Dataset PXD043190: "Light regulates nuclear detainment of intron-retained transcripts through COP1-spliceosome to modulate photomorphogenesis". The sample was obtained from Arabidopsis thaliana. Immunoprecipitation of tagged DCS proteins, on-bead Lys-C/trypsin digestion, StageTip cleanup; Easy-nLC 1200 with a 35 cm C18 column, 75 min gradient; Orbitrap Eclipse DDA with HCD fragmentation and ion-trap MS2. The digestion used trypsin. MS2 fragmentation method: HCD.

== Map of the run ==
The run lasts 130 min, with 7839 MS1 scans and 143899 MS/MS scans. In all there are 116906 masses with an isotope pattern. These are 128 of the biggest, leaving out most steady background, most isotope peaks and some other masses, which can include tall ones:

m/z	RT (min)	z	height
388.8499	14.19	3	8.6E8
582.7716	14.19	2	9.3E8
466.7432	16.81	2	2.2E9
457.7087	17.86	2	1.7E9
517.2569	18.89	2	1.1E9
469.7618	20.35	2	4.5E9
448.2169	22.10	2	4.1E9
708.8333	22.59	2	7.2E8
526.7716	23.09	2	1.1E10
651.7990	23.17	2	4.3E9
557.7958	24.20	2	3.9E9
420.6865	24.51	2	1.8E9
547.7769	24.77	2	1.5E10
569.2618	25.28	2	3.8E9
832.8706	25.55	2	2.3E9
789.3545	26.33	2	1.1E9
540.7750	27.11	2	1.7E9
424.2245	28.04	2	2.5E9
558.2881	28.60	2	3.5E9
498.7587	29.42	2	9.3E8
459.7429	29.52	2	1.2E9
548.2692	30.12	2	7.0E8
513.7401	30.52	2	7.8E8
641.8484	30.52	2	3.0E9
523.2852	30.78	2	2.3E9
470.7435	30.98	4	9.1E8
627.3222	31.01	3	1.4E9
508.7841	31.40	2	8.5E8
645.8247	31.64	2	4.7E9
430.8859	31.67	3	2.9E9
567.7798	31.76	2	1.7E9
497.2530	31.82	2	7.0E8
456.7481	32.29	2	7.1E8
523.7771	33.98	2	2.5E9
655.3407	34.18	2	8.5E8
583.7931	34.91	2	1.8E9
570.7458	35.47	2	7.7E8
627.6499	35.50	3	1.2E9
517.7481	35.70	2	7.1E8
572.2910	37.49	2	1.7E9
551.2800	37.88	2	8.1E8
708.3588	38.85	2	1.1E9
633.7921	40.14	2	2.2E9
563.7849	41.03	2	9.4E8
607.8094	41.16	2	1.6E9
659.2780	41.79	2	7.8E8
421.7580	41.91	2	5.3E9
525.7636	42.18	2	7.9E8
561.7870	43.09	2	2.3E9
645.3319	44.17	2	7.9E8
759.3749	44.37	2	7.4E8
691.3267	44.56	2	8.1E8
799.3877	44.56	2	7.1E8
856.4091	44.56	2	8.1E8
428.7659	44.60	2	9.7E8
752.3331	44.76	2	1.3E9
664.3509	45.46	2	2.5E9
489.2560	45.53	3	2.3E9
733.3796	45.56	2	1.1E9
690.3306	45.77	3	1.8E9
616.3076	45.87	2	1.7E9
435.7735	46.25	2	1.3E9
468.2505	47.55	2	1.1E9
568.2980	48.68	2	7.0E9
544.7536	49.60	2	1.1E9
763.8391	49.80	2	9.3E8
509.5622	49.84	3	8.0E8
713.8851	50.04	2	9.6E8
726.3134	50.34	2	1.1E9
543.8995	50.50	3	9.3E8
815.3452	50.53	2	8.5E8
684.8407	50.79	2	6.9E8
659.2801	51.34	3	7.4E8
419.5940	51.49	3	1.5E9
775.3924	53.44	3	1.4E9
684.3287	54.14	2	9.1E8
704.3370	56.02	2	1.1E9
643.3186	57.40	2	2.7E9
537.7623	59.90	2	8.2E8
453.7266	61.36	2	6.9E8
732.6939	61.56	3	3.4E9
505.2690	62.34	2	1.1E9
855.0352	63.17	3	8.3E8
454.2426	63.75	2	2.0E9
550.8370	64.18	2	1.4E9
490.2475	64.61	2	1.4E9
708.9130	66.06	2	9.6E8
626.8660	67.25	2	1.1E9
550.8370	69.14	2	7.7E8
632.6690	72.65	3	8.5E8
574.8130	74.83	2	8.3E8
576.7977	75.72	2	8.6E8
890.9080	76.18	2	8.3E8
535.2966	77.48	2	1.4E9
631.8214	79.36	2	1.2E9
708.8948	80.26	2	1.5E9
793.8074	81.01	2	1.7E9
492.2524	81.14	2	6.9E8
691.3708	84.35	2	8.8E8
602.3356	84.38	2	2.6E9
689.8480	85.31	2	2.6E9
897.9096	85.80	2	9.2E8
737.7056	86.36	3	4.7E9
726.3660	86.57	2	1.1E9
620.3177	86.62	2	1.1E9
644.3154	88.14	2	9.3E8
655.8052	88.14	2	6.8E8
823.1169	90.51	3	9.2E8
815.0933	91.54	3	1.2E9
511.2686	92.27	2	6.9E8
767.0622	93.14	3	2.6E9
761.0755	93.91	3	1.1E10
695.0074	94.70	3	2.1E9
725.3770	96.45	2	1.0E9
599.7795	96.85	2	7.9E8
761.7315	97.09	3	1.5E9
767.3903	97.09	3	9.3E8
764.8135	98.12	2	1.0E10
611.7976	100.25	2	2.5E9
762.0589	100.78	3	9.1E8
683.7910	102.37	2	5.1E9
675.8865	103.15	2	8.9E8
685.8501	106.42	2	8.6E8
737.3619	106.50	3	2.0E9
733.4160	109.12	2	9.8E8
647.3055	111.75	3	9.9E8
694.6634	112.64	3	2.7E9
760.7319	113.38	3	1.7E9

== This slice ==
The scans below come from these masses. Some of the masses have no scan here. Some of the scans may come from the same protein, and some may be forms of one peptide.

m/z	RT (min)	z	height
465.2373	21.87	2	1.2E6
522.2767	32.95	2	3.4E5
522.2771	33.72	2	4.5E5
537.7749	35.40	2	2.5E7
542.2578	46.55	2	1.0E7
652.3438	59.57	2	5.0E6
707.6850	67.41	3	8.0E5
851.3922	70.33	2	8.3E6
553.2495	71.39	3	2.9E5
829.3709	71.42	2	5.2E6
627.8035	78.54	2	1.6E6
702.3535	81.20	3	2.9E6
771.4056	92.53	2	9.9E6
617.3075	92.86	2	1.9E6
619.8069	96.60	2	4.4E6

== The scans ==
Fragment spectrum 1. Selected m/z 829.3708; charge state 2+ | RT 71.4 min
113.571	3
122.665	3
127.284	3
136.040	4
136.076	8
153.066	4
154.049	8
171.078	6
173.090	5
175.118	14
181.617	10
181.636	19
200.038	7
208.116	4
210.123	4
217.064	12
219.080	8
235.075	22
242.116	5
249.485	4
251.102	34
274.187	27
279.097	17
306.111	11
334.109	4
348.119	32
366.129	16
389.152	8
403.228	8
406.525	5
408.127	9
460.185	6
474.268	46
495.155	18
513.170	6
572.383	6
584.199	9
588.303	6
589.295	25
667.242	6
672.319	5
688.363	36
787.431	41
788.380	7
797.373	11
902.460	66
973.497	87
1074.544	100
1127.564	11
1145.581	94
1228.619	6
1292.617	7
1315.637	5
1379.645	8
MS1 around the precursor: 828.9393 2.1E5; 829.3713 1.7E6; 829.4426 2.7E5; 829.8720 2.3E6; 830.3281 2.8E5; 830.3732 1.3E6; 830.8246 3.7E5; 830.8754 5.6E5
Plausible peptides:
1. DYSM(+15.99)ATADVVDAEVR [0.99]
Peak identities: 136.076 -> immonium Y | 173.090 -> AT internal | 175.118 -> y1+ | 217.064 -> SM(+15.99)-H2O internal | 219.080 -> M(+15.99)A internal | 235.075 -> SM(+15.99) internal | 251.102 -> a2+ | 274.187 -> y2+ | 279.097 -> b2+ | 306.111 -> SM(+15.99)A internal | 348.119 -> b3-H2O+ | 366.129 -> b3+ | 403.228 -> y3+ | 474.268 -> y4+ | 495.155 -> b4-H2O+ | 513.170 -> b4+ | 584.199 -> b5+ | 589.295 -> y5+ | 667.242 -> b6-H2O+ | 688.363 -> y6+ | 787.431 -> y7+ | 797.373 -> p-CH4SO++ | 902.460 -> y8+ | 973.497 -> y9+ | 1074.544 -> y10+ | 1127.564 -> y11-H2O+ | 1145.581 -> y11+ | 1228.619 -> y12-CH4SO+ | 1292.617 -> y12+ | 1379.645 -> y13+

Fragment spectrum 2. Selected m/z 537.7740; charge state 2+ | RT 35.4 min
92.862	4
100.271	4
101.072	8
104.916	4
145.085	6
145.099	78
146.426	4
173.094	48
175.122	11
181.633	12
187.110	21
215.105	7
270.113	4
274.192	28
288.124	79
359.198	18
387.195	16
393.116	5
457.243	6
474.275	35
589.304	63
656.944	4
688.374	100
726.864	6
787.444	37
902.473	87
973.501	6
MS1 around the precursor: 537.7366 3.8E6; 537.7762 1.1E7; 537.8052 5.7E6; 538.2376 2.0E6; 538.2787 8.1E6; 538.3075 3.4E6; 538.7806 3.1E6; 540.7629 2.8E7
Relative to scan 1, the neutral mass is about 583.19 Da lighter. Recurring here: scan 1's y1+, y2+, y4+, y5+, y6+, y7+ and y8+.
Plausible peptides:
1. TADVVDAEVR [0.99]
Peak identities: 145.099 -> a2+ | 173.094 -> b2+ | 175.122 -> y1+ | 187.110 -> DV-CO internal | 215.105 -> DV internal | 270.113 -> b3-H2O+ | 274.192 -> y2+ | 288.124 -> b3+ | 359.198 -> a4+ | 387.195 -> b4+ | 474.275 -> y4+ | 589.304 -> y5+ | 688.374 -> y6+ | 787.444 -> y7+ | 902.473 -> y8+

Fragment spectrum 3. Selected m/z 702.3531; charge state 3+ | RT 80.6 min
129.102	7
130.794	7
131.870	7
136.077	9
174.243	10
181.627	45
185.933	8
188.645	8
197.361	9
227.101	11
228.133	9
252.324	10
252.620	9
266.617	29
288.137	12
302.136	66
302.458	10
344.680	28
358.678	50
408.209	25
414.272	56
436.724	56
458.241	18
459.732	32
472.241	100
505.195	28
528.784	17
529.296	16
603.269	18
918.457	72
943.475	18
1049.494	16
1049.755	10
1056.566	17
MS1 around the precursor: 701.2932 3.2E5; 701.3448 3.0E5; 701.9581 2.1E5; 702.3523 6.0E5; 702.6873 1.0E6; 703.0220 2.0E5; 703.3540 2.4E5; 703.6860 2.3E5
Plausible peptides:
1. HEAGHALVGALMPEYDPVAK [0.99]
Peak identities: 129.102 -> y1-H2O+ | 136.077 -> immonium Y | 227.101 -> PE internal | 228.133 -> VGA internal | 266.617 -> b5++ | 302.136 -> b6++ | 358.678 -> b7++ | 408.209 -> b8++ | 414.272 -> y4+ | 436.724 -> b9++ | 459.732 -> y8++ | 472.241 -> b10++ | 505.195 -> PEYD internal | 528.784 -> b11++ | 529.296 -> y5+ | 603.269 -> b6+ | 918.457 -> y8+ | 943.475 -> b10+ | 1049.494 -> y9+ | 1056.566 -> b11+

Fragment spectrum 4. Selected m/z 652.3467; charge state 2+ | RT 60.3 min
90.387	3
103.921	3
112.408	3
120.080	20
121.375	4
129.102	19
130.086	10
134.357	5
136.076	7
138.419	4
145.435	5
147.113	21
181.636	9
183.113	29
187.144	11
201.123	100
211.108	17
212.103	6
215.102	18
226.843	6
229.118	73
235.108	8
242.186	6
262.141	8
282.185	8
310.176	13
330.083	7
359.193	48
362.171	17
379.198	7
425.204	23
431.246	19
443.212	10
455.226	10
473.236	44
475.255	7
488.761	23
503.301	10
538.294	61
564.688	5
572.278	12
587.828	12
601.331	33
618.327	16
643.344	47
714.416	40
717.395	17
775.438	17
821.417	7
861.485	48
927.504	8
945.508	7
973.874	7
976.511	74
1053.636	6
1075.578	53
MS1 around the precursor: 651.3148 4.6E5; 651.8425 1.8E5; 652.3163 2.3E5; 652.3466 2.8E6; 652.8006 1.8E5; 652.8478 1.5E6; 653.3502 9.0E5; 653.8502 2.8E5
Plausible peptides:
1. EVVDFLKNPDK [0.99]
Peak identities: 120.080 -> immonium F | 129.102 -> y1-H2O+ | 130.086 -> y1-NH3+ | 147.113 -> y1+ | 201.123 -> a2+ | 211.108 -> b2-H2O+ | 212.103 -> NP internal | 215.102 -> VD internal | 229.118 -> b2+ | 242.186 -> LK internal | 262.141 -> y2+ | 310.176 -> b3-H2O+ | 359.193 -> y3+ | 362.171 -> VDF internal | 425.204 -> b4-H2O+ | 431.246 -> y7++ | 443.212 -> b4+ | 455.226 -> y4-H2O+ | 473.236 -> y4+ | 475.255 -> VDFL internal | 488.761 -> y8++ | 503.301 -> FLKN internal | 538.294 -> y9++ | 572.278 -> b5-H2O+ | 587.828 -> y10++ | 601.331 -> y5+ | 643.344 -> p-H2O++ | 714.416 -> y6+ | 861.485 -> y7+ | 927.504 -> b8-H2O+ | 945.508 -> b8+ | 976.511 -> y8+ | 1075.578 -> y9+

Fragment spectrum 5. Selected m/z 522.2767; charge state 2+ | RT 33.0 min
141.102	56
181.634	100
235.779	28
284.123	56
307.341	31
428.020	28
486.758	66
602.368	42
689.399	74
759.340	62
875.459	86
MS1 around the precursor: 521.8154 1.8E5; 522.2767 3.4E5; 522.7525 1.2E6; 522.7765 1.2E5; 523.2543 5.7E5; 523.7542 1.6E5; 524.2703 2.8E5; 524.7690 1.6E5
Plausible peptides:
1. APDASTALAAR [0.99]
Peak identities: 141.102 -> a2+ | 284.123 -> b3+ | 486.758 -> y10++ | 602.368 -> y6+ | 689.399 -> y7+ | 875.459 -> y9+

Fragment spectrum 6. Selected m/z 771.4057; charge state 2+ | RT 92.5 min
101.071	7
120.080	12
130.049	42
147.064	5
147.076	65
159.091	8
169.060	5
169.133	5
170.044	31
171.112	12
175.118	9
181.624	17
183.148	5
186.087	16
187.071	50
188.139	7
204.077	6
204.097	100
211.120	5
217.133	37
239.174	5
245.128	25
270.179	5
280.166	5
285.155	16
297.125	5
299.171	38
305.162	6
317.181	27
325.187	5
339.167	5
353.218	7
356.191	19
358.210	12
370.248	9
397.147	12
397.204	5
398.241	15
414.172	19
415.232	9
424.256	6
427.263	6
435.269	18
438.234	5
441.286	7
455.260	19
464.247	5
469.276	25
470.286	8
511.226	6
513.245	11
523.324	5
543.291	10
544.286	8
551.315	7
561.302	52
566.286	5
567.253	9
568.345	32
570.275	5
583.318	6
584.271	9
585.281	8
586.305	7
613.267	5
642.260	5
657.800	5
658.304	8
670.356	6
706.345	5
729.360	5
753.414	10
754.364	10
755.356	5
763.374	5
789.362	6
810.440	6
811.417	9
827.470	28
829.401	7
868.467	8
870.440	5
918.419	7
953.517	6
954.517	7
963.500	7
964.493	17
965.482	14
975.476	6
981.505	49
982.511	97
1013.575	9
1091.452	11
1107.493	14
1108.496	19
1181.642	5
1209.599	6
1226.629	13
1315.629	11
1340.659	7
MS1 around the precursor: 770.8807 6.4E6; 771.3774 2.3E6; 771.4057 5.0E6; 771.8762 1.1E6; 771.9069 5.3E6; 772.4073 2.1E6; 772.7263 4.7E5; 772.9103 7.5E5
Plausible peptides:
1. IGQVAVGGAGGNPFLGQ [0.99]
Peak identities: 101.071 -> immonium Q | 120.080 -> immonium F | 130.049 -> y1-NH3+ | 147.076 -> y1+ | 171.112 -> b2+ | 186.087 -> y2-H2O+ | 187.071 -> y2-NH3+ | 204.097 -> y2+ | 217.133 -> PF-CO internal | 245.128 -> PF internal | 270.179 -> VAV internal | 285.155 -> GQV internal | 299.171 -> b3+ | 317.181 -> y3+ | 356.191 -> GQVA internal | 358.210 -> PFL internal | 398.241 -> b4+ | 415.232 -> PFLG internal | 464.247 -> y4+ | 469.276 -> b5+ | 551.315 -> b6-NH3+ | 561.302 -> y5+ | 568.345 -> b6+ | 753.414 -> b9+ | 810.440 -> b10+ | 953.517 -> a12+ | 954.517 -> a12+ M+1 | 963.500 -> b12-H2O+ | 964.493 -> b12-NH3+ | 981.505 -> b12+ | 1226.629 -> y14-NH3+

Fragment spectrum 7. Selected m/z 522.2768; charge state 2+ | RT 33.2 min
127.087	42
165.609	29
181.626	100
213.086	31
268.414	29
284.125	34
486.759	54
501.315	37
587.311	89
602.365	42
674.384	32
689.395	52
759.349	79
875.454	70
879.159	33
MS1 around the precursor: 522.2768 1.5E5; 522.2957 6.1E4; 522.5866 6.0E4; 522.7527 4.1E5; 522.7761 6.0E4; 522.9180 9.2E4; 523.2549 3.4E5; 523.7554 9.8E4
The same precursor as scan 5 and at about the same time. The peaks in common include that scan's b3+, y6+, y7+, y9+ and y10++.
Plausible peptides:
1. APDASTALAAR [0.99]
Peak identities: 284.125 -> b3+ | 486.759 -> y10++ | 501.315 -> y5+ | 602.365 -> y6+ | 689.395 -> y7+ | 875.454 -> y9+

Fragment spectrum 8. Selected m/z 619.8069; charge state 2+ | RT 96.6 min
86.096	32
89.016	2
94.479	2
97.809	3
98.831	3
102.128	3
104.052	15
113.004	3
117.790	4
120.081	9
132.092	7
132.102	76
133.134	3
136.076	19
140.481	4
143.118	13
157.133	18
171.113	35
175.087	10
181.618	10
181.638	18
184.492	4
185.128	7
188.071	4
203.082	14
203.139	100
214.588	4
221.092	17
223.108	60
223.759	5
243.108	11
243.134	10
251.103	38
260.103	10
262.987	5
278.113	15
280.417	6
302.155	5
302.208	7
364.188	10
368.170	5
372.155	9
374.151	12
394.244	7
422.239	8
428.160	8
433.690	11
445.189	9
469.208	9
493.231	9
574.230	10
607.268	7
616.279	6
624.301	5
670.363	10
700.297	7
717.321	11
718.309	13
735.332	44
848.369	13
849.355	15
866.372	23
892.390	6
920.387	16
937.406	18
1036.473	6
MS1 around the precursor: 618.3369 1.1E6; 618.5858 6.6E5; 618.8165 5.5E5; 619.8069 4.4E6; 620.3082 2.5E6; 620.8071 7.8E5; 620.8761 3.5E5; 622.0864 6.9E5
Plausible peptides:
1. SYLENQMAVAL [0.99]
Peak identities: 86.096 -> immonium L/I | 104.052 -> immonium M | 132.102 -> y1+ | 136.076 -> immonium Y | 143.118 -> AV-CO internal | 171.113 -> AV internal | 185.128 -> y2-H2O+ | 203.139 -> y2+ | 223.108 -> a2+ | 243.108 -> NQ internal | 243.134 -> LE internal | 251.103 -> b2+ | 302.155 -> MAV internal | 302.208 -> y3+ | 364.188 -> b3+ | 372.155 -> ENQ internal | 374.151 -> NQM internal | 445.189 -> NQMA internal | 493.231 -> b4+ | 607.268 -> b5+ | 717.321 -> b6-H2O+ | 718.309 -> b6-NH3+ | 735.332 -> b6+ | 848.369 -> b7-H2O+ | 849.355 -> b7-NH3+ | 866.372 -> b7+ | 920.387 -> b8-NH3+ | 937.406 -> b8+ | 1036.473 -> b9+

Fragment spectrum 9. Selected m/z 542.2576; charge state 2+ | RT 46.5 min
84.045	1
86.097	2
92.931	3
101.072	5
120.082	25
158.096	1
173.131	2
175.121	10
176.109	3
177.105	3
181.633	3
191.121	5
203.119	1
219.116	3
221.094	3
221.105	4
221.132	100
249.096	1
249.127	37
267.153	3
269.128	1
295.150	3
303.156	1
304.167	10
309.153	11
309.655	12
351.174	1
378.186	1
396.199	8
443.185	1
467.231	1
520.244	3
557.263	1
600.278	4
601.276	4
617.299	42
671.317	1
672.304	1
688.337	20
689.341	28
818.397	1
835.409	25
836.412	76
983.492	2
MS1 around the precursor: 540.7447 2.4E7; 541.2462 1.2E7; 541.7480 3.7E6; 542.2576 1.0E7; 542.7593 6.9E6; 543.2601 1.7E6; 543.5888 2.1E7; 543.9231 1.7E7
Plausible peptides:
1. TFFAPSEER [0.99]
Peak identities: 84.045 -> immonium E-H2O | 120.082 -> immonium F | 158.096 -> y1-NH3+ | 175.121 -> y1+ | 191.121 -> FA-CO internal | 219.116 -> FA internal | 221.132 -> a2+ | 249.127 -> b2+ | 267.153 -> FF-CO internal | 295.150 -> FF internal | 304.167 -> y2+ | 309.153 -> y5++ | 378.186 -> b3-H2O+ | 396.199 -> b3+ | 443.185 -> PSEE internal | 520.244 -> y4+ | 600.278 -> y5-NH3+ | 617.299 -> y5+ | 671.317 -> y6-NH3+ | 688.337 -> y6+ | 835.409 -> y7+

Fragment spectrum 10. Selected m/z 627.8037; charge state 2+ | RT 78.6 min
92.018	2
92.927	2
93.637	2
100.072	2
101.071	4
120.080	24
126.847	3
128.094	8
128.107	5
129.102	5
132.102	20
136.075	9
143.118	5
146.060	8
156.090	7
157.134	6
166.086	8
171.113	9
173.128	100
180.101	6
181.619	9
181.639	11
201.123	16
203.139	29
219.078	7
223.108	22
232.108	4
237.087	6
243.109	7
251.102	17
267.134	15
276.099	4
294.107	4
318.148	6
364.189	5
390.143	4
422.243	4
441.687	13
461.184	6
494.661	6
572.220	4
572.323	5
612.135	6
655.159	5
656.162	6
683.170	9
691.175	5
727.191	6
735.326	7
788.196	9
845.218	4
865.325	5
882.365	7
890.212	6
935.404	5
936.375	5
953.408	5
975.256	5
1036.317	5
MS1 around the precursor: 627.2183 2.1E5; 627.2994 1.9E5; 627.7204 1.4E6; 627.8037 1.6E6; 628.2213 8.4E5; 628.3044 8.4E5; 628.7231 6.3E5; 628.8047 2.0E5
Compared with scan 8, the neutral mass is about 15.99 Da heavier. Recurring here: scan 8's b2+, b3+, b6+, y1+ and y2+. Shifted by that mass: that scan's b7+ to 882.365, b8+ to 953.408.
Plausible peptides:
1. SYLENQM(+15.99)AVAL [0.99]
Peak identities: 101.071 -> immonium Q | 132.102 -> y1+ | 136.075 -> immonium Y | 203.139 -> y2+ | 223.108 -> a2+ | 251.102 -> b2+ | 318.148 -> M(+15.99)AV internal | 364.189 -> b3+ | 390.143 -> NQM(+15.99) internal | 461.184 -> NQM(+15.99)A internal | 735.326 -> b6+ | 882.365 -> b7+ | 936.375 -> b8-NH3+ | 953.408 -> b8+

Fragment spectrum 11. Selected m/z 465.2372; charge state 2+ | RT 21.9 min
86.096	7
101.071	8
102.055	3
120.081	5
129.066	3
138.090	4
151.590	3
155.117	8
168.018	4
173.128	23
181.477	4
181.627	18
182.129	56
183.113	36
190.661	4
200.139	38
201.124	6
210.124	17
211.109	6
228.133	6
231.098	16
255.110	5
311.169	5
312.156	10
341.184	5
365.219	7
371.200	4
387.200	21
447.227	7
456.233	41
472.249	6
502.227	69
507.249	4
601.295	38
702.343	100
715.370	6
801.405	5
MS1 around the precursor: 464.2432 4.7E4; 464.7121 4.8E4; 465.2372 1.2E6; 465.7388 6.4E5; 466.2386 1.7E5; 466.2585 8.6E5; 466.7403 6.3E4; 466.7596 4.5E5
Plausible peptides:
1. QVTVDRPD [0.99]
Peak identities: 101.071 -> a1+ | 173.128 -> VT-CO internal | 183.113 -> VT-H2O internal | 200.139 -> a2+ | 201.124 -> VT internal | 210.124 -> b2-H2O+ | 211.109 -> b2-NH3+ | 228.133 -> b2+ | 231.098 -> y2+ | 311.169 -> b3-H2O+ | 312.156 -> b3-NH3+ | 341.184 -> b6-H2O++ | 387.200 -> y3+ | 456.233 -> p-H2O++ | 472.249 -> TVDR internal | 502.227 -> y4+ | 601.295 -> y5+ | 702.343 -> y6+ | 801.405 -> y7+

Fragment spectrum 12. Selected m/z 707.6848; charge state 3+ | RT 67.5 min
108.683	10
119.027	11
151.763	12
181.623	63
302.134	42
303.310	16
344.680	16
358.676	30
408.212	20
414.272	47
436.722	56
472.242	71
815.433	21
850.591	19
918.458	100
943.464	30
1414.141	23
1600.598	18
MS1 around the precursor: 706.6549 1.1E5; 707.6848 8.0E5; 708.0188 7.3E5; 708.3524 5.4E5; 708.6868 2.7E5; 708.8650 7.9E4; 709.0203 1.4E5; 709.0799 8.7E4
Relative to scan 3, this peptide measures about 16.00 Da heavier. The peaks in common include scan 3's b6++, b7++, b8++, b9++, b10++, y4+ and y8+.
Plausible peptides:
1. HEAGHALVGALM(+15.99)PEYDPVAK [0.90]
Peak identities: 302.134 -> b6++ | 358.676 -> b7++ | 408.212 -> b8++ | 414.272 -> y4+ | 436.722 -> b9++ | 472.242 -> b10++ | 918.458 -> y8+

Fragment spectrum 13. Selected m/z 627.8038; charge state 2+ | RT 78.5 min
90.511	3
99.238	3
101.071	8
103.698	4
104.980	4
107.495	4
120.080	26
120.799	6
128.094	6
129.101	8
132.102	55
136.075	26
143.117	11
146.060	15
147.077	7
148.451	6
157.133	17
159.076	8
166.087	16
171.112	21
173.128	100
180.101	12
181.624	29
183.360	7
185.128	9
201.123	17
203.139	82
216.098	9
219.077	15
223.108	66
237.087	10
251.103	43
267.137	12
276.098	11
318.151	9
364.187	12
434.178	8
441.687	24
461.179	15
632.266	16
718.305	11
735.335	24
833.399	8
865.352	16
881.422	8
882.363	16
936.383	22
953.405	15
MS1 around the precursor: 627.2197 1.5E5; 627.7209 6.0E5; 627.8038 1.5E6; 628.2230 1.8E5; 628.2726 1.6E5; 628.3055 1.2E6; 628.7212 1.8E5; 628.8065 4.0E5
The same precursor as scan 10 and at about the same time. The peaks in common include that scan's b2+, b3+, b6+, b7+, b8+, y1+ and y2+.
Plausible peptides:
1. SYLENQM(+15.99)AVAL [0.99]
Peak identities: 101.071 -> immonium Q | 132.102 -> y1+ | 136.075 -> immonium Y | 143.117 -> AV-CO internal | 171.112 -> AV internal | 185.128 -> y2-H2O+ | 203.139 -> y2+ | 223.108 -> a2+ | 251.103 -> b2+ | 318.151 -> M(+15.99)AV internal | 364.187 -> b3+ | 461.179 -> NQM(+15.99)A internal | 718.305 -> b6-NH3+ | 735.335 -> b6+ | 865.352 -> b7-NH3+ | 882.363 -> b7+ | 936.383 -> b8-NH3+ | 953.405 -> b8+

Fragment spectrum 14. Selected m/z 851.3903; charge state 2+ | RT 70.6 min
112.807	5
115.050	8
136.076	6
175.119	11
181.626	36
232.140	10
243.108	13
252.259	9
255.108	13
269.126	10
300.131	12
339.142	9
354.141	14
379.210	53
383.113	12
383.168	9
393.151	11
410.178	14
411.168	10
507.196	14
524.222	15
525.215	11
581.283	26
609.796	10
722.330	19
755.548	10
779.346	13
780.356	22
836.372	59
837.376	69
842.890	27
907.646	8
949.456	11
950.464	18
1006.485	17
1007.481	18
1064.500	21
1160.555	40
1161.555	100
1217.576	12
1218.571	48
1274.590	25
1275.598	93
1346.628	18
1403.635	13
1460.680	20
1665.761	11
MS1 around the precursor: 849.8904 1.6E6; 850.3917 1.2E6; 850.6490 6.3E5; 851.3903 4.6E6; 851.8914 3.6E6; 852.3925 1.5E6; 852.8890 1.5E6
Plausible peptides:
1. GGQGGAGGPGGLGGPMDFGR [0.99]
Peak identities: 115.050 -> b2+ | 175.119 -> y1+ | 232.140 -> y2+ | 243.108 -> b3+ | 269.126 -> GGPG internal | 300.131 -> b4+ | 339.142 -> b5-H2O+ | 379.210 -> y3+ | 410.178 -> b6-H2O+ | 411.168 -> b6-NH3+ | 524.222 -> b8-H2O+ | 722.330 -> y6+ | 779.346 -> y7+ | 836.372 -> y8+ | 842.890 -> p-NH3++ | 949.456 -> y9+ | 1006.485 -> y10+ | 1007.481 -> y10+ M+1 | 1160.555 -> y12+ | 1217.576 -> y13+ | 1274.590 -> y14+

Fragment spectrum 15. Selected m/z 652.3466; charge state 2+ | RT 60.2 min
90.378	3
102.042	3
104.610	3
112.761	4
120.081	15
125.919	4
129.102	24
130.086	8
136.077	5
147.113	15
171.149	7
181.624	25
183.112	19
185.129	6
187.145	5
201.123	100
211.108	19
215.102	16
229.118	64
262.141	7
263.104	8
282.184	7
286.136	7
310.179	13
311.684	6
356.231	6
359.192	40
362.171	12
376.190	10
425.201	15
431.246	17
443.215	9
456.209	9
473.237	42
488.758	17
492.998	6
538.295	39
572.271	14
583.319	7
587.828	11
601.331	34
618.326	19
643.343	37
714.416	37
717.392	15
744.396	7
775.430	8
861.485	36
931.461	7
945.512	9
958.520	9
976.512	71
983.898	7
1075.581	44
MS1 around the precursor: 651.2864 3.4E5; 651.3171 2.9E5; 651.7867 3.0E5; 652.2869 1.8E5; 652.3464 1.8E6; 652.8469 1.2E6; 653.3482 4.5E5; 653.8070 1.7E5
The same precursor as scan 4 and at about the same time. Recurring here: scan 4's y6+, y7+, y7++, y8+, y8++, y9+, y9++ and y10++.
Plausible peptides:
1. EVVDFLKNPDK [0.99]
Peak identities: 120.081 -> immonium F | 129.102 -> y1-H2O+ | 130.086 -> y1-NH3+ | 147.113 -> y1+ | 201.123 -> a2+ | 211.108 -> b2-H2O+ | 215.102 -> VD internal | 229.118 -> b2+ | 262.141 -> y2+ | 263.104 -> DF internal | 310.179 -> b3-H2O+ | 356.231 -> LKN internal | 359.192 -> y3+ | 362.171 -> VDF internal | 376.190 -> DFL internal | 425.201 -> b4-H2O+ | 431.246 -> y7++ | 443.215 -> b4+ | 456.209 -> y4-NH3+ | 473.237 -> y4+ | 488.758 -> y8++ | 538.295 -> y9++ | 572.271 -> b5-H2O+ | 583.319 -> y5-H2O+ | 587.828 -> y10++ | 601.331 -> y5+ | 643.343 -> p-H2O++ | 714.416 -> y6+ | 861.485 -> y7+ | 945.512 -> b8+ | 976.512 -> y8+ | 1075.581 -> y9+

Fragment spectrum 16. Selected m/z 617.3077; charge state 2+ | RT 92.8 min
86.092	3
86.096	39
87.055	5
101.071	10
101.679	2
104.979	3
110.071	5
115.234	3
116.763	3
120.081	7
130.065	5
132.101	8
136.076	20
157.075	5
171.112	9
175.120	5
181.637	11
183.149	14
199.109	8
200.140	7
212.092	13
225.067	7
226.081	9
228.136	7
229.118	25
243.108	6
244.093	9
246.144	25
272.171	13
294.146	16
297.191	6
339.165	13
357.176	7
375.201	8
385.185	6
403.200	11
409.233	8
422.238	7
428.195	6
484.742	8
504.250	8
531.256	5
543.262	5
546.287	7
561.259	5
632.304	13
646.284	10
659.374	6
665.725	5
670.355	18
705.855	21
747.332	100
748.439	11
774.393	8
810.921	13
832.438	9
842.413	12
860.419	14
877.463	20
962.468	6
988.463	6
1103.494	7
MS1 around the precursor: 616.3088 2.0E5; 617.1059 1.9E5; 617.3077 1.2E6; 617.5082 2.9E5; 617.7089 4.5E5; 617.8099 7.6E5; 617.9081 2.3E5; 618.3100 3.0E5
Plausible peptides:
1. TPGFTGADLQNL [0.99]
Peak identities: 86.096 -> immonium L/I | 87.055 -> immonium N | 101.071 -> immonium Q | 120.081 -> immonium F | 132.101 -> y1+ | 171.112 -> a2+ | 199.109 -> b2+ | 228.136 -> a3+ | 229.118 -> y2-NH3+ | 243.108 -> QN internal | 244.093 -> GAD internal | 246.144 -> y2+ | 357.176 -> y3-NH3+ | 375.201 -> a4+ | 385.185 -> b4-H2O+ | 403.200 -> b4+ | 504.250 -> b5+ | 531.256 -> PGFTGA internal | 543.262 -> b6-H2O+ | 561.259 -> b6+ | 632.304 -> b7+ | 747.332 -> b8+ | 842.413 -> b9-H2O+ | 860.419 -> b9+ | 988.463 -> b10+

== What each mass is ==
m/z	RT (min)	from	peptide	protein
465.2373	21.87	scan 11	QVTVDRPD	FTSH5 (or a close relative)
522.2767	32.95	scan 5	APDASTALAAR	Serine/threonine-protein kinase BSK1-like TPR repeats domain-containing protein (A0A654F440)
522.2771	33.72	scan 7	APDASTALAAR	Serine/threonine-protein kinase BSK1-like TPR repeats domain-containing protein (A0A654F440)
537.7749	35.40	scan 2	TADVVDAEVR	FTSH5
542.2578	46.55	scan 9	TFFAPSEER	FTSH5 (or a close relative)
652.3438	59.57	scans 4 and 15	EVVDFLKNPDK	FTSH5 (or a close relative)
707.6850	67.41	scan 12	HEAGHALVGALM(+15.99)PEYDPVAK	FTSH5 (or a close relative)
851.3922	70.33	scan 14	GGQGGAGGPGGLGGPMDFGR	FTSH5
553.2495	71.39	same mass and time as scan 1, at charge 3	DYSM(+15.99)ATADVVDAEVR	FTSH5
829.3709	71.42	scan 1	DYSM(+15.99)ATADVVDAEVR	FTSH5
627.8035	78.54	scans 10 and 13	SYLENQM(+15.99)AVAL	FTSH5 (or a close relative)
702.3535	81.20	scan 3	HEAGHALVGALMPEYDPVAK	FTSH5 (or a close relative)
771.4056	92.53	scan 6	IGQVAVGGAGGNPFLGQ	FTSH5
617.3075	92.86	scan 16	TPGFTGADLQNL	FTSH5 (or a close relative)
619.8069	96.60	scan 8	SYLENQMAVAL	FTSH5 (or a close relative)

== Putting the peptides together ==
- Scans 1, 2, 3, 4, 6, 8, 9, 10, 11, 12, 13, 14, 15 and 16: 10 peptides of ATP-dependent zinc metalloprotease FTSH 5, chloroplastic (FTSH5, Q9FH02). These scans cover residues 215-234, 264-274, 414-421, 451-462, 512-531, 544-552, 561-571, 614-630 and 637-651 of its 704 residues. 6 of the peptides could also come from a close relative.